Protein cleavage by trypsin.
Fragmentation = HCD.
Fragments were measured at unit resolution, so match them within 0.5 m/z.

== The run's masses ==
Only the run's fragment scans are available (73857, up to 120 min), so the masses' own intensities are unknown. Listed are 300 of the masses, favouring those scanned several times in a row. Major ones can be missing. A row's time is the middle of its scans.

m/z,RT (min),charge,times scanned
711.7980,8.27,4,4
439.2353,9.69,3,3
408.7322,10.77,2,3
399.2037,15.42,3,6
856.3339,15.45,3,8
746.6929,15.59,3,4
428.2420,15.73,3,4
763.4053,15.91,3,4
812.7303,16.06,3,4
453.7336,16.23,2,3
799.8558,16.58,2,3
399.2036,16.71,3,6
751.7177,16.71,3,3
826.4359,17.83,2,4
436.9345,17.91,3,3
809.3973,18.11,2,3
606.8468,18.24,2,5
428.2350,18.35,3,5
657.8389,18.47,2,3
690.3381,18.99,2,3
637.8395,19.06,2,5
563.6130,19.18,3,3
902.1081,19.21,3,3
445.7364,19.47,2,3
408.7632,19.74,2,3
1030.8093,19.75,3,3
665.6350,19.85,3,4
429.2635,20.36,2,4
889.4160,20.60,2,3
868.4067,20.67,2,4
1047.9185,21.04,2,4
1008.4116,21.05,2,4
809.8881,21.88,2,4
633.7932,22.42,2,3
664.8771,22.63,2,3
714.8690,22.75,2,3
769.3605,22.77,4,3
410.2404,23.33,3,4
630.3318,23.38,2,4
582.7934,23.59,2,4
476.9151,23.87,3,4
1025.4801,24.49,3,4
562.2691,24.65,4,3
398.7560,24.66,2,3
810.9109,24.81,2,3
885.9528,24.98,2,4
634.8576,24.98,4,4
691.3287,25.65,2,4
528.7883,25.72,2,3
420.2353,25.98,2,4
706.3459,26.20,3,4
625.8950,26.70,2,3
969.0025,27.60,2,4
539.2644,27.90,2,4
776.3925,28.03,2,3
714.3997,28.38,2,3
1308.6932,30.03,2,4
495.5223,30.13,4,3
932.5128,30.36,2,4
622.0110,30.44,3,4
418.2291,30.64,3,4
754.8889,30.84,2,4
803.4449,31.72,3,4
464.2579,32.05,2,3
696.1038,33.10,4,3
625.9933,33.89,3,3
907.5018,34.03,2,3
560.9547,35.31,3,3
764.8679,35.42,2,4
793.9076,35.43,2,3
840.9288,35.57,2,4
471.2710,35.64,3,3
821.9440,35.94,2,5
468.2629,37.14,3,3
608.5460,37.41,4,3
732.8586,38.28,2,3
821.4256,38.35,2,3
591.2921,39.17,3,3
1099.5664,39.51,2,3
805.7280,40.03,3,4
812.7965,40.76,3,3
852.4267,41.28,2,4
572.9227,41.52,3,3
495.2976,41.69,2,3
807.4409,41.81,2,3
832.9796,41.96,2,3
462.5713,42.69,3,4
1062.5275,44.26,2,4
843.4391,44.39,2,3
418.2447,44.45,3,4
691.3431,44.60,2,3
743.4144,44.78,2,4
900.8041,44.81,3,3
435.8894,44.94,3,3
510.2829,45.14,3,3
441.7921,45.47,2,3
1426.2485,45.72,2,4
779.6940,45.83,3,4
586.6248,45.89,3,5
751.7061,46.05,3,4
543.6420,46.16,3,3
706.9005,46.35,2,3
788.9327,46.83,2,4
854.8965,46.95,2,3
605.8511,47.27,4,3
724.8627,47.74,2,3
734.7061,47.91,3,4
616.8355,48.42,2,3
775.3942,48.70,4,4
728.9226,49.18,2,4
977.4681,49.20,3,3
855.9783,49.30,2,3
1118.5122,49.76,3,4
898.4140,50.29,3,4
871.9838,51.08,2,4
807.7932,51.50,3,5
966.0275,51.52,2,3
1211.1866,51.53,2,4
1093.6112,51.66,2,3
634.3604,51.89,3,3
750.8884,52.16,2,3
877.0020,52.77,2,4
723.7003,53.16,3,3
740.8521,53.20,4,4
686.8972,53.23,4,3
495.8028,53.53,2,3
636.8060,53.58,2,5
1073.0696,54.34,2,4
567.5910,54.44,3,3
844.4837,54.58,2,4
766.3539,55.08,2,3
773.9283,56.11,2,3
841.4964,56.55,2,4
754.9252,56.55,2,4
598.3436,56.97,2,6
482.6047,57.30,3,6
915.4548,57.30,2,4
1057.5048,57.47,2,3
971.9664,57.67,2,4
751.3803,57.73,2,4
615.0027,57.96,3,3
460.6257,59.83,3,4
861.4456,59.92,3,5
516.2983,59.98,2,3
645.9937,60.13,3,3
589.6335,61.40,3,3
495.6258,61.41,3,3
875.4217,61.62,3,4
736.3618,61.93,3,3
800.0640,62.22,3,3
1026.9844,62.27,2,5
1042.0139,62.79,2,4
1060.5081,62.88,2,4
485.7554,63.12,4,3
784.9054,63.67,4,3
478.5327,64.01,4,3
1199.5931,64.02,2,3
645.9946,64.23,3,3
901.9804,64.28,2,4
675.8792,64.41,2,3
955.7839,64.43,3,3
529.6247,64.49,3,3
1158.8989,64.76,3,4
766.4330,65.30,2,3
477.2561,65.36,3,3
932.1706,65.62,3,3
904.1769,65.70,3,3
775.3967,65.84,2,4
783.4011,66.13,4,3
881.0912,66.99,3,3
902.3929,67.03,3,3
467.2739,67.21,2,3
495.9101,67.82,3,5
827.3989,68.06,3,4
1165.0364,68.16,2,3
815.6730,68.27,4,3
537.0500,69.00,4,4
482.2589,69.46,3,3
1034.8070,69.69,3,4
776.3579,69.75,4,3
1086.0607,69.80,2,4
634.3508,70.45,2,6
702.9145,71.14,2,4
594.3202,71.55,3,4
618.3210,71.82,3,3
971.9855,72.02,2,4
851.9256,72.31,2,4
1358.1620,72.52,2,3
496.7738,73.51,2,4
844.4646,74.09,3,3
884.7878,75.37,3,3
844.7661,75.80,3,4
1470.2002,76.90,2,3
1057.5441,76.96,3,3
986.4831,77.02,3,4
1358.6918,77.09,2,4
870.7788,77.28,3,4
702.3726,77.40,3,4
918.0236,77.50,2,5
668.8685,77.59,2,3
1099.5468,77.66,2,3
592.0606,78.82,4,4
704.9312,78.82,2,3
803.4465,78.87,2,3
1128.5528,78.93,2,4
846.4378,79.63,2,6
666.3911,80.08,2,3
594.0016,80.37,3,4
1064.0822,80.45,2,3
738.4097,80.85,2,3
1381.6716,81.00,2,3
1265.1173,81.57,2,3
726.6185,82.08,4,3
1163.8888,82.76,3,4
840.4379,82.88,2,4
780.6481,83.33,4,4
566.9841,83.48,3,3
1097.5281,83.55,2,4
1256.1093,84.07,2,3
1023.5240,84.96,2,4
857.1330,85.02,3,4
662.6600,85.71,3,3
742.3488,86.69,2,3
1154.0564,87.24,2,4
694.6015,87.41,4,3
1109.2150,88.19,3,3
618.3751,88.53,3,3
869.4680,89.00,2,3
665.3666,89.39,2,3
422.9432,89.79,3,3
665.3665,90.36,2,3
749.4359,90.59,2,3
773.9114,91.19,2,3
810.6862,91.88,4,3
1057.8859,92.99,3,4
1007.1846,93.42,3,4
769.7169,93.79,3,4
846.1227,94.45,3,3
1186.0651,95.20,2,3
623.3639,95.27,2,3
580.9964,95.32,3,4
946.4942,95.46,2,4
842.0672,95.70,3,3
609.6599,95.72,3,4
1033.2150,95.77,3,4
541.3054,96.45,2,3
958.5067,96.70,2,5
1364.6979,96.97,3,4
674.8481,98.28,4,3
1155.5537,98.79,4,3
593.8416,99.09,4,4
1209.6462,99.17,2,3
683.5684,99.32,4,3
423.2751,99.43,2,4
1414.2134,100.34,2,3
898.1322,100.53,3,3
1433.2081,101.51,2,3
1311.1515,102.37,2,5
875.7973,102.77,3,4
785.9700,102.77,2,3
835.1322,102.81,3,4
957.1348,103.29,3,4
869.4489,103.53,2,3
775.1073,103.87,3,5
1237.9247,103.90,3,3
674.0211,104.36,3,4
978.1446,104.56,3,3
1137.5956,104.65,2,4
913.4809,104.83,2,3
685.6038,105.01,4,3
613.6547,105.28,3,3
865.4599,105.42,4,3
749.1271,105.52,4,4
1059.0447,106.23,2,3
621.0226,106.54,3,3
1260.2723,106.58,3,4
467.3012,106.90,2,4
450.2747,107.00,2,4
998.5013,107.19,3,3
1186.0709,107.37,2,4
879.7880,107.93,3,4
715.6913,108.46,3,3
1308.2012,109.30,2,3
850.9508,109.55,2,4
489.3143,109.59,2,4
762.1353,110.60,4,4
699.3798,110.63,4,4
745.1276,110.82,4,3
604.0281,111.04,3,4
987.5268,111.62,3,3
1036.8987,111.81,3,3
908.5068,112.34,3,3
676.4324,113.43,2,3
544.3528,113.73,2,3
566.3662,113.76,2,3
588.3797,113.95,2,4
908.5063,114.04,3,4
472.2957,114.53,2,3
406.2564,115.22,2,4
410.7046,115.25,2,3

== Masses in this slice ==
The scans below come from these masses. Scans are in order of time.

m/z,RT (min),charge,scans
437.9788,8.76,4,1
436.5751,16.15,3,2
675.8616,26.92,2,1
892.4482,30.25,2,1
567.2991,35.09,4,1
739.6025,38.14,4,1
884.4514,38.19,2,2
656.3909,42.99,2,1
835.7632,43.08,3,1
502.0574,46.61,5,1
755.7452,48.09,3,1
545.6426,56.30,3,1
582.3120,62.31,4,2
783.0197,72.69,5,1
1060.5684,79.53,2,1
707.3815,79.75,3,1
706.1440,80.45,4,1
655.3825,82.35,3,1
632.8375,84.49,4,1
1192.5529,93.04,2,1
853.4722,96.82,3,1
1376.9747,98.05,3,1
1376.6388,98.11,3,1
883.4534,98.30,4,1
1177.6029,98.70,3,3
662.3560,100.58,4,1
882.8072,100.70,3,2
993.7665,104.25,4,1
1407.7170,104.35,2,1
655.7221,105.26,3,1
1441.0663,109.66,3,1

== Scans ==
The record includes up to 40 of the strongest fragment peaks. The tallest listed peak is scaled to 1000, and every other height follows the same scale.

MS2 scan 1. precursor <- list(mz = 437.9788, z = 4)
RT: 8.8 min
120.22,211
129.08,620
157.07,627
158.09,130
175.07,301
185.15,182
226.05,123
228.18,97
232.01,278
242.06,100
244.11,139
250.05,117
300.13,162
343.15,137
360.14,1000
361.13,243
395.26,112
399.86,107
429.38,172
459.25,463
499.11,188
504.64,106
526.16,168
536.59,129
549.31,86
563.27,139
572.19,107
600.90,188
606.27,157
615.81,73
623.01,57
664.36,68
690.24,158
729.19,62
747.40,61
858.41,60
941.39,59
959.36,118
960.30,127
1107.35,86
Proposed peptide: AIDKAKGGGDETFVQGR, 0.99
Peak identities: [(157.07, "a_2 or y_1-H2O"), (175.07, "y_1"), (185.15, "b_2"), (232.01, "y_2"), (250.05, "b_5^2"), (300.13, "b_3"), (343.15, "y_3-NH3 or b_7^2"), (360.14, "y_3"), (361.13, "y_3 13C"), (399.86, "b_9^2"), (459.25, "y_4"), (499.11, "b_5"), (504.64, "y_9^2"), (563.27, "b_12-H2O^2"), (572.19, "b_12^2"), (606.27, "y_5"), (690.24, "y_6-NH3")]

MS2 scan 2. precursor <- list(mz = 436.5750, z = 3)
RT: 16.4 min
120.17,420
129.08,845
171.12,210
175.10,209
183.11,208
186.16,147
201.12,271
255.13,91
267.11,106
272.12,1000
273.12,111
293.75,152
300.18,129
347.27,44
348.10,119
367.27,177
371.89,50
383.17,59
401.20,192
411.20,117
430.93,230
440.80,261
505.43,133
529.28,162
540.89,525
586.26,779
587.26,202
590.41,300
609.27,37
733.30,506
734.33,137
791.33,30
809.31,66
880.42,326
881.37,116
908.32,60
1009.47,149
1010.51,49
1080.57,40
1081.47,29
Proposed peptide: KVAEFFGKEPR, 0.99
Peak identities: [(120.17, "F immonium"), (175.10, "y_1"), (201.12, "y_3^2"), (255.13, "y_2-NH3"), (272.12, "y_2"), (293.75, "y_5^2"), (367.27, "y_6^2"), (383.17, "y_3-H2O"), (401.20, "y_3"), (411.20, "b_4-NH3"), (430.93, "precursor-H2O^3"), (440.80, "y_7^2"), (505.43, "y_8^2"), (529.28, "y_4"), (540.89, "y_9^2"), (586.26, "y_5"), (587.26, "y_5 13C"), (590.41, "y_10^2"), (733.30, "y_6"), (734.33, "y_6 13C"), (880.42, "y_7"), (881.37, "y_7 13C"), (1009.47, "y_8"), (1010.51, "y_8 13C"), (1080.57, "y_9"), (1081.47, "y_9 13C")]

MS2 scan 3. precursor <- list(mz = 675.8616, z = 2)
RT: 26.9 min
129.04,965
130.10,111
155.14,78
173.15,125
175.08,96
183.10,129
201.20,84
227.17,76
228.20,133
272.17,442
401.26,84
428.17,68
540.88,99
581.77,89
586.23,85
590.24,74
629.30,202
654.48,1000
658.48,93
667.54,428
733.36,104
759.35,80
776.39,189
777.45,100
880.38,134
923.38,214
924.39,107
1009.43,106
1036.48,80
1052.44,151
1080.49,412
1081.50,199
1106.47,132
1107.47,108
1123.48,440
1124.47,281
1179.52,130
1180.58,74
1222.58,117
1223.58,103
Relative to scan 2, the neutral mass is about 43.01 Da heavier. Recurring here: scan 2's y_1, y_2 and y_3. Moved by the same mass: scan 2's y_5 to 629.30, y_6 to 776.39, y_7 to 923.38, y_8 to 1052.44, y_9 to 1123.48.
Proposed peptide: KVAEFFGK(carb)EPR, 0.90
Peak identities: [(175.08, "y_1"), (228.20, "b_2"), (272.17, "y_2"), (401.26, "y_3"), (428.17, "b_4"), (629.30, "y_5"), (759.35, "y_6-NH3"), (776.39, "y_6"), (777.45, "y_6 13C"), (923.38, "y_7"), (924.39, "y_7 13C"), (1052.44, "y_8"), (1106.47, "y_9-NH3"), (1107.47, "y_9-NH3 13C"), (1123.48, "y_9"), (1124.47, "y_9 13C"), (1222.58, "y_10"), (1223.58, "y_10 13C")]

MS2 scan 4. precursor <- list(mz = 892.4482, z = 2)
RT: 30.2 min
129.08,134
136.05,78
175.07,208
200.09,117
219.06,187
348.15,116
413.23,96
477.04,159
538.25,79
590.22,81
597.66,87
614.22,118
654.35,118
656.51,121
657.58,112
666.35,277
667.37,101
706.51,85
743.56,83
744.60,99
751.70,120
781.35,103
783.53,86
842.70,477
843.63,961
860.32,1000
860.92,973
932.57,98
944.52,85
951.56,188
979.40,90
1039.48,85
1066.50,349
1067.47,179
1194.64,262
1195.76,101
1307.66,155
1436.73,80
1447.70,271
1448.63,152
Proposed peptide: M(ox)ASELLDVQDKVYTR, 0.85; or MSELEKLEEAFSRSK, 0.05
Different peptides fit this precursor.
Peak identities (top candidate): [(136.05, "Y immonium"), (175.07, "y_1"), (219.06, "b_2"), (538.25, "y_4"), (666.35, "y_5"), (667.37, "y_5 13C"), (781.35, "y_6"), (783.53, "y_13^2")]

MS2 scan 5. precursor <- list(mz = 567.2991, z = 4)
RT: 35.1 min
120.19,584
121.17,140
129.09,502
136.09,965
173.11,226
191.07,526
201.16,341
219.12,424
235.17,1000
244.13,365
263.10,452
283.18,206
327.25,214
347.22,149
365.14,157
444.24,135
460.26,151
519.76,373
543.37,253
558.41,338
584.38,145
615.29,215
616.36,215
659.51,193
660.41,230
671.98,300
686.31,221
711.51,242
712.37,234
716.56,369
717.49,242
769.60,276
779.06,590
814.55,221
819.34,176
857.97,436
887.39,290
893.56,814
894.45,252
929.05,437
Proposed peptide: VYFAADEQTLLKN(deam)GNQTKPK, 0.50; or VYFAADEQTLLKNGN(deam)QTKPK, 0.25; or VYFAADEQTLLKNGNQ(deam)TKPK, 0.10
The site of the modification is ambiguous.
Peak identities (top candidate): [(120.19, "F immonium"), (129.09, "y_1-H2O"), (136.09, "Y immonium"), (235.17, "a_2"), (244.13, "y_2"), (263.10, "b_2"), (444.24, "y_8^2"), (584.38, "y_5-NH3"), (671.98, "y_12^2"), (857.97, "y_15^2"), (887.39, "y_8"), (893.56, "y_16^2"), (929.05, "y_17^2")]

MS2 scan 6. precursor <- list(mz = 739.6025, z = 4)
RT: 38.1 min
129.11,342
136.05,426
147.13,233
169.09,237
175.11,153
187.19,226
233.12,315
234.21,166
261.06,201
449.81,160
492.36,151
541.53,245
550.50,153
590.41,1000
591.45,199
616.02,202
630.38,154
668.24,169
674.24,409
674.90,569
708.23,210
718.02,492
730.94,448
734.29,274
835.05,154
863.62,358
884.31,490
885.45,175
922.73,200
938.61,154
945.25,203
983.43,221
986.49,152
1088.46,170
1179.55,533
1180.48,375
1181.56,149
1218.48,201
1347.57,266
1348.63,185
Proposed peptide: unknown

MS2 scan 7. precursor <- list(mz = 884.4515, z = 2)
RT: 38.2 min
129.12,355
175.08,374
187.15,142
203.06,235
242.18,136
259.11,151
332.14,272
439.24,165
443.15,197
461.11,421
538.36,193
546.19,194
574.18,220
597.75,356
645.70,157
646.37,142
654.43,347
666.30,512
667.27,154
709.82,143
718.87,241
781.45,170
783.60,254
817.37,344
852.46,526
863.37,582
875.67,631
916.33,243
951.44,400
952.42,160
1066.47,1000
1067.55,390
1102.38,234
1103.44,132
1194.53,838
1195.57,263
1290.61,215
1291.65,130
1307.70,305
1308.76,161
Relative to scan 4, the neutral mass is about 15.99 Da lighter. The peaks in common include that scan's y_4, y_5, y_6 and y_13^2. Shifted by that mass: that scan's b_2 to 203.06.
Proposed peptide: MASELLDVQDKVYTR, 0.95
Peak identities: [(175.08, "y_1 or a_2"), (203.06, "b_2"), (259.11, "y_2-NH3"), (439.24, "y_3"), (538.36, "y_4"), (666.30, "y_5"), (667.27, "y_5 13C"), (781.45, "y_6"), (783.60, "y_13^2"), (875.67, "precursor-H2O^2"), (1102.38, "b_10"), (1103.44, "b_10 13C")]

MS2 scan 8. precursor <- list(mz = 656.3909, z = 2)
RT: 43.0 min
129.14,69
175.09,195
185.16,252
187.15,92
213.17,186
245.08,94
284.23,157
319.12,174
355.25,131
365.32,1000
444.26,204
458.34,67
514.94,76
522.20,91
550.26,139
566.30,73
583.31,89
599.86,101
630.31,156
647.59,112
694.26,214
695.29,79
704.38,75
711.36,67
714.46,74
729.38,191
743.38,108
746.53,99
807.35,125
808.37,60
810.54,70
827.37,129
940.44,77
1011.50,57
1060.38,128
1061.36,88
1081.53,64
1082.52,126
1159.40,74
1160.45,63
Proposed peptide: LVAAIDGIDRIR, 0.99
Peak identities: [(175.09, "y_1"), (185.16, "a_2"), (213.17, "b_2"), (284.23, "b_3"), (355.25, "b_4"), (365.32, "y_6^2"), (444.26, "y_3"), (514.94, "y_9^2"), (550.26, "y_10^2"), (566.30, "b_6-NH3"), (583.31, "b_6"), (599.86, "y_11^2"), (647.59, "precursor-H2O^2"), (711.36, "y_6-H2O"), (729.38, "y_6"), (827.37, "y_7-NH3"), (940.44, "y_8-NH3"), (1011.50, "y_9-NH3"), (1081.53, "y_10-H2O"), (1082.52, "y_10-NH3")]

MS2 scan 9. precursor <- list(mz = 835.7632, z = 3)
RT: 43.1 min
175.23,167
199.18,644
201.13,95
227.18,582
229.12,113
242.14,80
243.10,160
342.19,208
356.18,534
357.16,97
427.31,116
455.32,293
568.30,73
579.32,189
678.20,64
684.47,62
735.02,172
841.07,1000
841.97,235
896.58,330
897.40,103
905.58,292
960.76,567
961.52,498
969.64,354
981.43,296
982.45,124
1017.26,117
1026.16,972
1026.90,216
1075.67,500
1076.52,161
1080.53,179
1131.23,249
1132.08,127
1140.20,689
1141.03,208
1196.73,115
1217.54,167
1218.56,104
Proposed peptide: ILEVLQEPDNHHVSAEDLYKR, 0.99
Peak identities: [(175.23, "y_1"), (199.18, "a_2"), (227.18, "b_2"), (356.18, "b_3"), (357.16, "b_3 13C"), (427.31, "a_4"), (455.32, "b_4"), (568.30, "b_5"), (579.32, "y_4"), (684.47, "y_17^3"), (735.02, "y_12^2"), (841.07, "y_14^2"), (896.58, "y_15-H2O^2"), (905.58, "y_15^2"), (969.64, "y_16^2"), (981.43, "y_8"), (982.45, "y_8 13C"), (1026.16, "y_17^2"), (1075.67, "y_18^2"), (1080.53, "y_9"), (1131.23, "y_19-H2O^2"), (1140.20, "y_19^2"), (1196.73, "y_20^2"), (1217.54, "y_10"), (1218.56, "y_10 13C")]

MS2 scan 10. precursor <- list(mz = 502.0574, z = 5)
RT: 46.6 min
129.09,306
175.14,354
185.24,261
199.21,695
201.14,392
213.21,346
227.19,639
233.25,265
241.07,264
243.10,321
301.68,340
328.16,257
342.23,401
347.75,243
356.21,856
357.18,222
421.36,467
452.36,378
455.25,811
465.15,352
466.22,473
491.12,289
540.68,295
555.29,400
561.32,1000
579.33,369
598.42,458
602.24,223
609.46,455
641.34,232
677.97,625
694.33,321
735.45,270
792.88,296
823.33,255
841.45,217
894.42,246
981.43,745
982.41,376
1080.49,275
Against scan 9, this peptide measures about 0.98 Da heavier. Recurring here: that scan's b_3, b_4, y_1, y_4, y_8, y_9, y_12^2 and y_14^2.
Proposed peptide: ILEVLQEPDN(deam)HHVSAEDLYKR, 0.90
Peak identities: [(175.14, "y_1"), (199.21, "a_2"), (227.19, "b_2"), (328.16, "a_3"), (347.75, "y_5^2"), (356.21, "b_3"), (357.18, "b_3 13C"), (452.36, "y_11^3"), (455.25, "b_4"), (466.22, "y_3"), (540.68, "y_9^2"), (561.32, "y_4-H2O or y_14^3"), (579.33, "y_4"), (609.46, "y_10^2"), (677.97, "y_11^2"), (694.33, "y_5"), (735.45, "y_12^2"), (792.88, "y_13^2"), (823.33, "y_6"), (841.45, "y_14^2"), (894.42, "y_7"), (981.43, "y_8"), (982.41, "y_8 13C"), (1080.49, "y_9")]

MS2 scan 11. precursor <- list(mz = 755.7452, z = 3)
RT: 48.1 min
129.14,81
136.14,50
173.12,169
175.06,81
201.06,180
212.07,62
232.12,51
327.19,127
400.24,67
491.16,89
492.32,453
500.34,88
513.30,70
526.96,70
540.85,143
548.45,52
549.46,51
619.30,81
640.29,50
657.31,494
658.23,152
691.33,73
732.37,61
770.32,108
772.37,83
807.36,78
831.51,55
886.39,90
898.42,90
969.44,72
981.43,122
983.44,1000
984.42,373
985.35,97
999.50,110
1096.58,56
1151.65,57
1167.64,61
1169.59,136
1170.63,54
Proposed peptide: TVAQIKEGATVAIPNDPTNLGR, 0.99
Peak identities: [(173.12, "a_2 or y_3^2"), (175.06, "y_1"), (201.06, "b_2"), (232.12, "y_2"), (327.19, "y_3-H2O"), (400.24, "b_4"), (492.32, "y_9^2"), (500.34, "b_10^2"), (513.30, "b_5"), (540.85, "b_11-H2O^2"), (640.29, "y_6-NH3"), (657.31, "y_6"), (658.23, "y_6 13C"), (770.32, "b_7"), (772.37, "y_7"), (886.39, "y_8"), (898.42, "b_9"), (981.43, "b_10-H2O"), (983.44, "y_9"), (984.42, "y_9 13C"), (999.50, "b_10"), (1096.58, "y_10"), (1151.65, "b_12-H2O"), (1167.64, "y_11"), (1169.59, "b_12"), (1170.63, "b_12 13C")]

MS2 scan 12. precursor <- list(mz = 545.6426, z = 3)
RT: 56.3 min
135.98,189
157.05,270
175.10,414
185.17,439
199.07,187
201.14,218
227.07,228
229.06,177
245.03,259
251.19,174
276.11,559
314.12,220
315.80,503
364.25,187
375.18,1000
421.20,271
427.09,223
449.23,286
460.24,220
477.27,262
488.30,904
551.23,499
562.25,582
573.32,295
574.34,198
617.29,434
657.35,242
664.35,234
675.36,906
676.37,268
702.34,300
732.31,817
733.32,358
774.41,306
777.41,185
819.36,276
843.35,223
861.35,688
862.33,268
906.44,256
Proposed peptide: TPHILIVEDELVTR, 0.99
Peak identities: [(157.05, "y_1-H2O"), (175.10, "y_1"), (199.07, "b_2"), (276.11, "y_2"), (375.18, "y_3"), (421.20, "a_4"), (449.23, "b_4"), (488.30, "y_4"), (562.25, "b_5"), (617.29, "y_5"), (657.35, "b_6-H2O"), (675.36, "b_6"), (676.37, "b_6 13C"), (732.31, "y_6"), (733.32, "y_6 13C"), (774.41, "b_7"), (843.35, "y_7-H2O"), (861.35, "y_7"), (862.33, "y_7 13C")]

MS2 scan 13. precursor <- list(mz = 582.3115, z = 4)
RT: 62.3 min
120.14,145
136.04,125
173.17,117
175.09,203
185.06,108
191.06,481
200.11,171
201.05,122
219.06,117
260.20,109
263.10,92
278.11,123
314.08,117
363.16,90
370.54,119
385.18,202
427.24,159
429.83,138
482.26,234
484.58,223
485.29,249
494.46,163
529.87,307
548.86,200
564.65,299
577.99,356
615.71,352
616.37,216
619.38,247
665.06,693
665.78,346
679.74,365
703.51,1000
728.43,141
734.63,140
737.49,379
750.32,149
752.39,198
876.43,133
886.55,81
Proposed peptide: no confident match

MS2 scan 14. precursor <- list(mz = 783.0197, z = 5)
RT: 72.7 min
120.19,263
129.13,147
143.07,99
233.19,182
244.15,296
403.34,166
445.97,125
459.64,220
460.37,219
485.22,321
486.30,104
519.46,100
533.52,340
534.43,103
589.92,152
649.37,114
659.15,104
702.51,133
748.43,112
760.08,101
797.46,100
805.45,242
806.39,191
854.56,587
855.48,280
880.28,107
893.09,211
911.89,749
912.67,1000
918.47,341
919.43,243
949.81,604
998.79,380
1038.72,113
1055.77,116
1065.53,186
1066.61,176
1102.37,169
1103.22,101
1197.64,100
Proposed peptide: KHQIAAVGLFLGDGDSVKVTQLDEELGHVGLAQPGSPK, 0.90
Peak identities: [(120.19, "F immonium"), (129.13, "y_1-H2O"), (244.15, "y_2"), (403.34, "b_8^2"), (459.64, "b_9^2"), (485.22, "y_5"), (486.30, "y_5 13C"), (533.52, "b_10^2"), (589.92, "b_11^2"), (649.37, "b_6"), (748.43, "b_7"), (760.08, "y_15^2 or b_22^3"), (797.46, "y_8"), (805.45, "b_8"), (854.56, "y_9 or y_25^3"), (893.09, "y_26^3"), (911.89, "y_27^3"), (918.47, "b_9"), (919.43, "b_9 13C"), (949.81, "y_28^3"), (998.79, "y_29^3"), (1065.53, "b_10"), (1102.37, "y_21^2"), (1197.64, "b_23^2")]

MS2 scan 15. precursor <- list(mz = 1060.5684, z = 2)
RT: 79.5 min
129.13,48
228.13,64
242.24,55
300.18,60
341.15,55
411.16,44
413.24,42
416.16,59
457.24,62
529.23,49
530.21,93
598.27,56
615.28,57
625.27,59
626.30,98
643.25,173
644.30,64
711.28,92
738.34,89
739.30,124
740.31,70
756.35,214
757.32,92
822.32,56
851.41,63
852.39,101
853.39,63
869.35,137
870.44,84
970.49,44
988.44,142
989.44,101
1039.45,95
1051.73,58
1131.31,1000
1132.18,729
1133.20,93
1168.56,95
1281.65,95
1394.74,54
Proposed peptide: QLVEQQILESIQGSGTYVK, 0.90
Peak identities: [(129.13, "y_1-H2O"), (228.13, "y_2-H2O"), (242.24, "b_2"), (341.15, "b_3"), (598.27, "b_5"), (711.28, "y_7"), (1039.45, "y_10"), (1051.73, "precursor-H2O^2"), (1168.56, "y_11 or b_10"), (1281.65, "y_12 or b_11"), (1394.74, "y_13")]

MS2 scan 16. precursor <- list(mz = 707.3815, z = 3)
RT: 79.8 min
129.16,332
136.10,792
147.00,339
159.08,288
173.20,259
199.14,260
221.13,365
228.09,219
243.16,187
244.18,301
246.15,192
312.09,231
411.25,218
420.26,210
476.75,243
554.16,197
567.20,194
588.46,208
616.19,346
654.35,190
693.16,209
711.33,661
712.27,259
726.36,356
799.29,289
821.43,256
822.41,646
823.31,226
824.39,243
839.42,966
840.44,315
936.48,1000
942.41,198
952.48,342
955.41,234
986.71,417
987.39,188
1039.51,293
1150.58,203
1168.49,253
Proposed peptide: QLVEQQILESIQGSGTYVK, 0.99
Peak identities: [(129.16, "y_1-H2O"), (136.10, "Y immonium"), (147.00, "y_1"), (228.09, "y_2-H2O"), (246.15, "y_2"), (420.26, "y_8^2 or b_7^2"), (476.75, "y_9^2"), (567.20, "y_5"), (654.35, "y_6"), (711.33, "y_7"), (712.27, "y_7 13C"), (726.36, "b_6"), (821.43, "b_7-H2O or y_8-H2O"), (822.41, "b_7-NH3 or y_8-NH3"), (839.42, "y_8 or b_7"), (952.48, "y_9 or b_8"), (987.39, "b_18^2"), (1039.51, "y_10"), (1150.58, "b_10-H2O or y_11-H2O"), (1168.49, "y_11 or b_10")]

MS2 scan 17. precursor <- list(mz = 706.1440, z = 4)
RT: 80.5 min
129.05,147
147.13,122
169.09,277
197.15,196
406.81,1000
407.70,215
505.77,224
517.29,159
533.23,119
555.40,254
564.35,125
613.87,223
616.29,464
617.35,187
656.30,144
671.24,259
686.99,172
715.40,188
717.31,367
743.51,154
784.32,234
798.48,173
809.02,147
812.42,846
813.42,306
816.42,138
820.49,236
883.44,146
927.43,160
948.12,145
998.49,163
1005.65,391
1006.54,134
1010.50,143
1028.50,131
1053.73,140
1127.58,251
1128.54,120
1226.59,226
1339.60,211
Proposed peptide: FRDNPSPLTVVLGKDIAGEPVVADLAK, 0.99
Peak identities: [(129.05, "y_1-H2O"), (147.13, "y_1"), (406.81, "y_8^2"), (517.29, "y_5"), (533.23, "b_4"), (564.35, "b_10^2"), (613.87, "b_11^2"), (616.29, "y_6"), (617.35, "y_6 13C"), (715.40, "y_7"), (717.31, "b_6"), (798.48, "y_16^2"), (812.42, "y_8"), (813.42, "y_8 13C"), (820.49, "b_15^2"), (927.43, "b_8"), (948.12, "y_19^2"), (998.49, "y_10"), (1005.65, "b_19^2"), (1010.50, "b_9-H2O"), (1028.50, "b_9"), (1127.58, "b_10"), (1128.54, "b_10 13C"), (1226.59, "b_11"), (1339.60, "b_12")]

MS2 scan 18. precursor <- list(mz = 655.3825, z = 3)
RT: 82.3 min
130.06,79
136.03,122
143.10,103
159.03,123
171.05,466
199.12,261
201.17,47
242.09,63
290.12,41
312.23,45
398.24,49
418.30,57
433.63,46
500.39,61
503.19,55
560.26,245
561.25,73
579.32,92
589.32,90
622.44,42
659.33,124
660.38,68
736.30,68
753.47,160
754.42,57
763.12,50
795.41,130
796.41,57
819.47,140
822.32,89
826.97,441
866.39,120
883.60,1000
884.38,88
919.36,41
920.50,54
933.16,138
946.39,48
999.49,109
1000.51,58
Proposed peptide: VVLFGK(ac)LAEVASEYLRK, 0.60; or another sequence or form, 0.40
Peak identities: [(130.06, "y_1-NH3"), (136.03, "Y immonium"), (171.05, "a_2"), (199.12, "b_2"), (290.12, "y_4^2"), (312.23, "b_3"), (433.63, "y_7^2"), (500.39, "b_9^2"), (579.32, "y_4"), (589.32, "y_15^3"), (753.47, "y_13^2"), (795.41, "y_6"), (796.41, "y_6 13C"), (826.97, "y_14^2"), (866.39, "y_7"), (883.60, "y_15^2"), (933.16, "y_16^2"), (999.49, "b_9"), (1000.51, "b_9 13C")]

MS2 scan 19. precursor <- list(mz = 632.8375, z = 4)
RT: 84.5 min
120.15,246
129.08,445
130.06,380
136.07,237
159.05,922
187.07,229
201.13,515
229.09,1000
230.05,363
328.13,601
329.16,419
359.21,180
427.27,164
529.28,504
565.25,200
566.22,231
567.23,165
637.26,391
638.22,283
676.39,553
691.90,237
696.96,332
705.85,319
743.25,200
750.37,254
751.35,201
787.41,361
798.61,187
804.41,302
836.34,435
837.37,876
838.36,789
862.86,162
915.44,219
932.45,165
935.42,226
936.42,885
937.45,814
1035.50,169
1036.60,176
Proposed peptide: LAKDDAEKYQTFWQQFGLVLK, 0.90
Peak identities: [(120.15, "F immonium"), (129.08, "y_1-H2O"), (136.07, "Y immonium"), (159.05, "W immonium"), (359.21, "y_3"), (529.28, "y_5"), (676.39, "y_6"), (696.96, "b_12-H2O^2"), (705.85, "b_12^2"), (743.25, "b_7"), (798.61, "b_13^2"), (804.41, "y_7"), (862.86, "b_14^2"), (915.44, "y_8-NH3"), (932.45, "y_8")]

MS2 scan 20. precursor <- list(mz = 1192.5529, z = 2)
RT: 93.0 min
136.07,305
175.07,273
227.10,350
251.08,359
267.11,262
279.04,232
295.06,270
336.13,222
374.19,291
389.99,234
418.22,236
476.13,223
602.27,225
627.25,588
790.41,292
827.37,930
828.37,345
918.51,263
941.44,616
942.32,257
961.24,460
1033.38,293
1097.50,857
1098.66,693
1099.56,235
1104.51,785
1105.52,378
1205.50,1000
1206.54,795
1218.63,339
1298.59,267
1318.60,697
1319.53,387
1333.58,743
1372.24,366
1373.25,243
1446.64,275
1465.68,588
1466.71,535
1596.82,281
Proposed peptide: FFSYGDAMFITYNPQAINER, 0.50; or FFSYGDAMFITYNPQALNER, 0.50
Mass alone cannot separate the I and L versions.
Peak identities (top candidate): [(136.07, "Y immonium"), (175.07, "y_1"), (267.11, "a_2"), (295.06, "b_2"), (418.22, "y_3"), (602.27, "y_5 or b_5"), (827.37, "y_7"), (828.37, "y_7 13C"), (941.44, "y_8"), (942.32, "y_8 13C"), (1104.51, "y_9"), (1105.52, "y_9 13C"), (1205.50, "y_10"), (1206.54, "y_10 13C"), (1318.60, "y_11"), (1319.53, "y_11 13C"), (1465.68, "y_12"), (1466.71, "y_12 13C"), (1596.82, "y_13")]

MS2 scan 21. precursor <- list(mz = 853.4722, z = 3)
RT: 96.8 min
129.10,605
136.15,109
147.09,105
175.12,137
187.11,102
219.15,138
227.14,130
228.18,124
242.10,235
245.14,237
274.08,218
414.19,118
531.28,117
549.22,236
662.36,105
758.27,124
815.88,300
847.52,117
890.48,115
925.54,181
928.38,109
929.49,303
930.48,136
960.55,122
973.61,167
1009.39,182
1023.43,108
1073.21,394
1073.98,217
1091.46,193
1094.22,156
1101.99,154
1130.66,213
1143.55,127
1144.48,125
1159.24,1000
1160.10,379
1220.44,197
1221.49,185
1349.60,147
Proposed peptide: LKGN(deam)TGENLLALLEGRLDNVVYR, 0.90
Peak identities: [(136.15, "Y immonium"), (175.12, "y_1"), (219.15, "y_3^2"), (242.10, "b_2"), (414.19, "b_4"), (815.88, "y_14^2 or y_22^3"), (847.52, "precursor-H2O^3"), (928.38, "b_9"), (929.49, "y_16^2"), (1023.43, "b_10-H2O"), (1073.21, "y_19^2"), (1091.46, "y_9"), (1101.99, "b_21-H2O^2"), (1130.66, "y_20^2"), (1159.24, "y_21^2"), (1220.44, "y_10"), (1221.49, "y_10 13C")]

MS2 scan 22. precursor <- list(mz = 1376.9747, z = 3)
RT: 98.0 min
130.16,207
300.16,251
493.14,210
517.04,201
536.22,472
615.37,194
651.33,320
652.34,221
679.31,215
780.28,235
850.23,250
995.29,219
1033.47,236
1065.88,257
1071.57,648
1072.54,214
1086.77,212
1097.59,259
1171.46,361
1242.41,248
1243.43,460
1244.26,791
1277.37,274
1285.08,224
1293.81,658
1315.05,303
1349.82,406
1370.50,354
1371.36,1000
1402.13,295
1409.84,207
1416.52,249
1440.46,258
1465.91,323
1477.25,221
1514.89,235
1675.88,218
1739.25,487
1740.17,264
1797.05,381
Proposed peptide: IGEVHDGAATMDWMEQEQERGITITSAATTAFWSGMAK via the M+2 peak, 0.80; or another sequence or form, 0.20
Peak identities: [(130.16, "y_1-NH3"), (300.16, "b_3"), (493.14, "y_5"), (536.22, "b_5"), (651.33, "b_6"), (679.31, "y_6"), (780.28, "y_22-H2O^3"), (850.23, "b_9"), (1242.41, "b_22^2 or y_23^2"), (1349.82, "b_24^2"), (1370.50, "precursor-H2O^3"), (1465.91, "y_26^2"), (1739.25, "y_32^2")]

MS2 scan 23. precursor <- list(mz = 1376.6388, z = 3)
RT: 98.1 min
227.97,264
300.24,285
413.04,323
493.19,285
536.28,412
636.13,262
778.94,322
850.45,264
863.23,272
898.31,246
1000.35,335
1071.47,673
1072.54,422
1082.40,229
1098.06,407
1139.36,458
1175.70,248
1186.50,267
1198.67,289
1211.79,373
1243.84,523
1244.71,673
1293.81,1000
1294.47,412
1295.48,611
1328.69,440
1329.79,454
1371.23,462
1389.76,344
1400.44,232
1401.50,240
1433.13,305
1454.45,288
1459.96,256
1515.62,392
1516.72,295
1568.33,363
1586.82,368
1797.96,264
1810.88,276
Proposed peptide: IGEVHDGAATMDWMEQEQERGITITSAATTAFWSGMAK via the M+1 peak, 0.50; or another sequence or form, 0.50
Peak identities: [(300.24, "b_3"), (493.19, "y_5"), (536.28, "b_5"), (850.45, "b_9"), (1082.40, "b_11"), (1186.50, "b_21^2"), (1243.84, "y_34^3"), (1328.69, "y_13"), (1329.79, "y_13 13C"), (1400.44, "b_25^2")]

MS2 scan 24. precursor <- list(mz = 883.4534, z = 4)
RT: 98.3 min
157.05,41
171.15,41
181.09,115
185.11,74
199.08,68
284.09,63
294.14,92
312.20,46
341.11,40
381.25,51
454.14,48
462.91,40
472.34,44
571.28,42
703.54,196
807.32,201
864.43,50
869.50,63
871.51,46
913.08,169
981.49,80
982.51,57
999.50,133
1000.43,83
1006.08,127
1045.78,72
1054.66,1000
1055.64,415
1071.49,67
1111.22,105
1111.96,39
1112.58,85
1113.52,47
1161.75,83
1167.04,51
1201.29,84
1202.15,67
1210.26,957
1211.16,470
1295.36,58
Proposed peptide: IASSIVAQTAGIPTLPWSGSGLRVDWQENDFSK, 0.90
Peak identities: [(157.05, "a_2"), (185.11, "b_2"), (341.11, "b_4-H2O"), (381.25, "y_3"), (454.14, "b_5-H2O"), (472.34, "b_5"), (571.28, "b_6"), (807.32, "y_21^3"), (869.50, "y_15^2"), (871.51, "b_9"), (913.08, "y_16^2"), (981.49, "b_11-H2O"), (999.50, "b_11"), (1000.43, "b_11 13C"), (1006.08, "y_17^2"), (1054.66, "y_18^2 or b_22^2"), (1111.22, "y_19^2"), (1112.58, "b_12"), (1113.52, "b_12 13C"), (1161.75, "y_20^2"), (1201.29, "y_21-H2O^2"), (1210.26, "y_21^2"), (1295.36, "y_23^2")]

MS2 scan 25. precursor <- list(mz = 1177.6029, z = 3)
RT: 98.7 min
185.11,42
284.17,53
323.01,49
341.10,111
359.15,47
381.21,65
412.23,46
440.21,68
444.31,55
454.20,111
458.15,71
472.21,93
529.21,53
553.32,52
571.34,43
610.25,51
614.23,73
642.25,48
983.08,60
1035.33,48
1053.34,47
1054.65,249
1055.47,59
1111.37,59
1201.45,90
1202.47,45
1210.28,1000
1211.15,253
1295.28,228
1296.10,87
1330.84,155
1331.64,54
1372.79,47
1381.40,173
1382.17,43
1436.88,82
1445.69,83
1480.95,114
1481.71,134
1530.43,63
Same neutral mass as scan 24, in a different charge state and at about the same time. Recurring here: scan 24's b_2, b_5, b_6, y_3, y_19^2, y_21^2 and y_23^2.
Proposed peptide: IASSIVAQTAGIPTLPWSGSGLRVDWQENDFSK, 0.90
Peak identities: [(185.11, "b_2"), (341.10, "b_4-H2O"), (359.15, "b_4"), (381.21, "y_3"), (444.31, "a_5"), (454.20, "b_5-H2O"), (472.21, "b_5"), (553.32, "b_6-H2O"), (571.34, "b_6"), (610.25, "y_5"), (642.25, "b_7"), (1035.33, "y_8-H2O"), (1053.34, "y_8"), (1054.65, "y_18^2 or b_22^2"), (1111.37, "y_19^2"), (1201.45, "y_21-H2O^2 or y_21-NH3^2"), (1210.28, "y_21^2"), (1295.28, "y_23^2"), (1330.84, "y_24^2"), (1381.40, "y_25^2"), (1445.69, "y_26^2"), (1480.95, "y_27^2"), (1530.43, "y_28^2")]

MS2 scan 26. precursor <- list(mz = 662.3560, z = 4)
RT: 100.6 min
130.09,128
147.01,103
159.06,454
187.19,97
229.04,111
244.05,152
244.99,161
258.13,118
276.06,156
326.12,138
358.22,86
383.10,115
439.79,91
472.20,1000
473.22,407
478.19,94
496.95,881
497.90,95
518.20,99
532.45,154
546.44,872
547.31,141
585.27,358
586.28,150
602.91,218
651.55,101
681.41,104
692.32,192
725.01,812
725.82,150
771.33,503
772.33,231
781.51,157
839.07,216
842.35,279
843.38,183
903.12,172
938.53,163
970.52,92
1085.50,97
Proposed peptide: RAIHTLWNVLDELDQAWLPVEK, 0.99
Peak identities: [(147.01, "y_1"), (159.06, "W immonium"), (258.13, "y_2-H2O"), (276.06, "y_2"), (358.22, "y_3-NH3"), (439.79, "b_7^2"), (472.20, "y_4"), (473.22, "y_4 13C"), (478.19, "b_4"), (496.95, "b_8^2"), (546.44, "b_9^2"), (585.27, "y_5"), (586.28, "y_5 13C"), (602.91, "b_10^2"), (692.32, "b_6"), (725.01, "b_12^2"), (771.33, "y_6"), (772.33, "y_6 13C"), (781.51, "b_13^2"), (839.07, "b_14^2"), (842.35, "y_7"), (843.38, "y_7 13C"), (903.12, "b_15^2"), (938.53, "b_16^2"), (970.52, "y_8"), (1085.50, "y_9")]

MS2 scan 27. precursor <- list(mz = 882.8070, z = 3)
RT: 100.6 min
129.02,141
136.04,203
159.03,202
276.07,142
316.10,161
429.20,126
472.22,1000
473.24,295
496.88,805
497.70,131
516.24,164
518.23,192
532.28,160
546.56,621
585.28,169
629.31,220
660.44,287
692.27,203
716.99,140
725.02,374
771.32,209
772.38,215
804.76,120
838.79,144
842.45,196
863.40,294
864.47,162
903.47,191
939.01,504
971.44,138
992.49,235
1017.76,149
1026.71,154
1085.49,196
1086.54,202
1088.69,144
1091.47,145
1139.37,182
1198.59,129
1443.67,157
The same neutral mass as scan 26, in a different charge state and at about the same time. Recurring here: that scan's b_12^2, b_14^2, y_2, y_4, y_5, y_6, y_7 and y_9.
Proposed peptide: RAIHTLWNVLDELDQAWLPVEK, 0.99
Peak identities: [(129.02, "a_1 or y_1-H2O"), (159.03, "W immonium"), (276.07, "y_2"), (472.22, "y_4"), (473.24, "y_4 13C"), (496.88, "b_8^2"), (546.56, "b_9^2"), (585.28, "y_5"), (660.44, "b_11^2"), (692.27, "b_6"), (725.02, "b_12^2"), (771.32, "y_6"), (772.38, "b_13-H2O^2"), (838.79, "b_14^2"), (842.45, "y_7"), (992.49, "b_8"), (1085.49, "y_9"), (1091.47, "b_9"), (1198.59, "y_10")]

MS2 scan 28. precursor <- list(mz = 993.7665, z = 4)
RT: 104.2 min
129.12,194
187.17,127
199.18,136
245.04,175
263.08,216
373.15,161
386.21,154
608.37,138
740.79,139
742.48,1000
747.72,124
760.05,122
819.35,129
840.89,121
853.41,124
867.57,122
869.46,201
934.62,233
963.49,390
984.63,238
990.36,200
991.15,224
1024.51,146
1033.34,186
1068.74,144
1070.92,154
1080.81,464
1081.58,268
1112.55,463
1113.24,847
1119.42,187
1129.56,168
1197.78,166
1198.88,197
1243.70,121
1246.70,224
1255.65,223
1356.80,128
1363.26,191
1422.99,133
Proposed peptide: YPHLPYQFQASEN(deam)GLPM(ox)IETAAGLLNPVRVSADILK via the M+2 peak, 0.85; or another sequence or form, 0.15
Peak identities: [(129.12, "y_1-H2O"), (187.17, "y_3^2"), (373.15, "y_3"), (386.21, "b_6^2"), (608.37, "b_5"), (742.48, "y_21^3"), (869.46, "y_17^2"), (1112.55, "y_21^2"), (1197.78, "y_23^2"), (1255.65, "y_24^2"), (1363.26, "y_26^2")]

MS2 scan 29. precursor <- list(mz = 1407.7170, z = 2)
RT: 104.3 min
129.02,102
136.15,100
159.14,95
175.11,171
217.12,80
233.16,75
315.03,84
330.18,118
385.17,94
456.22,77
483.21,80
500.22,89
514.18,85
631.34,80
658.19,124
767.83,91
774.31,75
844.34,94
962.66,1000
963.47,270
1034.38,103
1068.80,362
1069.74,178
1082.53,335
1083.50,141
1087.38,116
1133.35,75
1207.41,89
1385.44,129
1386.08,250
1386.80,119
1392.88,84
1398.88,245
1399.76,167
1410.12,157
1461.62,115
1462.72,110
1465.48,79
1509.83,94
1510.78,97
Proposed peptide: none found

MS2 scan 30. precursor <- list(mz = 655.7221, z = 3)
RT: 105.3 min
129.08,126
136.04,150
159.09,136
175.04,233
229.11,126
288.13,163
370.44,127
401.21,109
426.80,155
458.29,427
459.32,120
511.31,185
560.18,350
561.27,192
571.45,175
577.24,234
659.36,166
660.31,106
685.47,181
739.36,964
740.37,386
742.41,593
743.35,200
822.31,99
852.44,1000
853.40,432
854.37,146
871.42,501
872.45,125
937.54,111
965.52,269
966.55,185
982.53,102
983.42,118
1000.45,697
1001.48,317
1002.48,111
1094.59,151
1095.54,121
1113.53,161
Proposed peptide: RGLALLDLIEEGNLGLIR, 0.99
Peak identities: [(129.08, "a_1"), (175.04, "y_1"), (288.13, "y_2"), (370.44, "b_7^2"), (401.21, "y_3"), (426.80, "b_8^2"), (458.29, "y_4"), (459.32, "y_4 13C"), (511.31, "b_5"), (571.45, "y_5"), (685.47, "y_6"), (739.36, "b_7"), (740.37, "b_7 13C"), (742.41, "y_7"), (743.35, "y_7 13C"), (852.44, "b_8"), (853.40, "b_8 13C"), (871.42, "y_8"), (872.45, "y_8 13C"), (965.52, "b_9"), (966.55, "b_9 13C"), (983.42, "y_9-NH3"), (1000.45, "y_9"), (1001.48, "y_9 13C"), (1094.59, "b_10"), (1095.54, "b_10 13C"), (1113.53, "y_10")]

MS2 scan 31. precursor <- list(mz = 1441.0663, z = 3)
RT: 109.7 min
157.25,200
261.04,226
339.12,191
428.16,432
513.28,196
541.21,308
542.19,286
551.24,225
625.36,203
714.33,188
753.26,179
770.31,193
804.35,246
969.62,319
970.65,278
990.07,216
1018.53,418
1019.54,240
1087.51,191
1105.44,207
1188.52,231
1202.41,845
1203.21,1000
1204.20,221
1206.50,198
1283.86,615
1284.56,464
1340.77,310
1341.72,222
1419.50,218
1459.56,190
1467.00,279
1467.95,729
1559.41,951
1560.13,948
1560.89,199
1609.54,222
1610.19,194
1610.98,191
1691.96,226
Proposed peptide: AIENLTQGNYTPSPGVIYPTLDFLQEQSLITIREEEGGK, 0.90
Peak identities: [(261.04, "y_3"), (428.16, "b_4"), (513.28, "a_5"), (541.21, "b_5"), (625.36, "b_6-NH3"), (753.26, "b_7-NH3"), (770.31, "b_7"), (804.35, "y_7"), (1018.53, "y_9"), (1019.54, "y_9 13C"), (1087.51, "b_10-NH3"), (1188.52, "b_11-NH3"), (1202.41, "y_21^2"), (1283.86, "y_22^2"), (1284.56, "b_12-H2O"), (1459.56, "y_13"), (1467.00, "y_26^2"), (1609.54, "y_29^2")]

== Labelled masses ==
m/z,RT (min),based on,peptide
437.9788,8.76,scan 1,AIDKAKGGGDETFVQGR
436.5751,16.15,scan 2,KVAEFFGKEPR
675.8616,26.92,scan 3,KVAEFFGK(carb)EPR
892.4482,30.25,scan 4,M(ox)ASELLDVQDKVYTR
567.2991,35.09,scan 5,VYFAADEQTLLKN(deam)GNQTKPK (site uncertain)
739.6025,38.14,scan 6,not assigned
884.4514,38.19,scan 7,MASELLDVQDKVYTR
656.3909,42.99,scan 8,LVAAIDGIDRIR
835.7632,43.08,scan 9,ILEVLQEPDNHHVSAEDLYKR
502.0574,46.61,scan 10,ILEVLQEPDN(deam)HHVSAEDLYKR
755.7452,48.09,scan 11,TVAQIKEGATVAIPNDPTNLGR
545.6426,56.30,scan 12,TPHILIVEDELVTR
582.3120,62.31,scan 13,not assigned
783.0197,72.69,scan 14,KHQIAAVGLFLGDGDSVKVTQLDEELGHVGLAQPGSPK
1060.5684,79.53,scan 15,QLVEQQILESIQGSGTYVK
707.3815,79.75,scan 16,QLVEQQILESIQGSGTYVK
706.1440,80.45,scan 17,FRDNPSPLTVVLGKDIAGEPVVADLAK
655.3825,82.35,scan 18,VVLFGK(ac)LAEVASEYLRK (uncertain)
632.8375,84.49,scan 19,LAKDDAEKYQTFWQQFGLVLK
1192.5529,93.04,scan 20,FFSYGDAMFITYNPQAINER (I or L uncertain)
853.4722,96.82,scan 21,LKGN(deam)TGENLLALLEGRLDNVVYR
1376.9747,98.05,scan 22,IGEVHDGAATMDWMEQEQERGITITSAATTAFWSGMAK via the M+2 peak (uncertain)
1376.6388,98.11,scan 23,IGEVHDGAATMDWMEQEQERGITITSAATTAFWSGMAK via the M+1 peak (uncertain)
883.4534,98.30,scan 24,IASSIVAQTAGIPTLPWSGSGLRVDWQENDFSK
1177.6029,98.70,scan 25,IASSIVAQTAGIPTLPWSGSGLRVDWQENDFSK
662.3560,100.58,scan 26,RAIHTLWNVLDELDQAWLPVEK
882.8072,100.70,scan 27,RAIHTLWNVLDELDQAWLPVEK
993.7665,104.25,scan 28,YPHLPYQFQASEN(deam)GLPM(ox)IETAAGLLNPVRVSADILK via the M+2 peak
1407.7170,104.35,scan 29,not assigned
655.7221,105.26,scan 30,RGLALLDLIEEGNLGLIR
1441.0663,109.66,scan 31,AIENLTQGNYTPSPGVIYPTLDFLQEQSLITIREEEGGK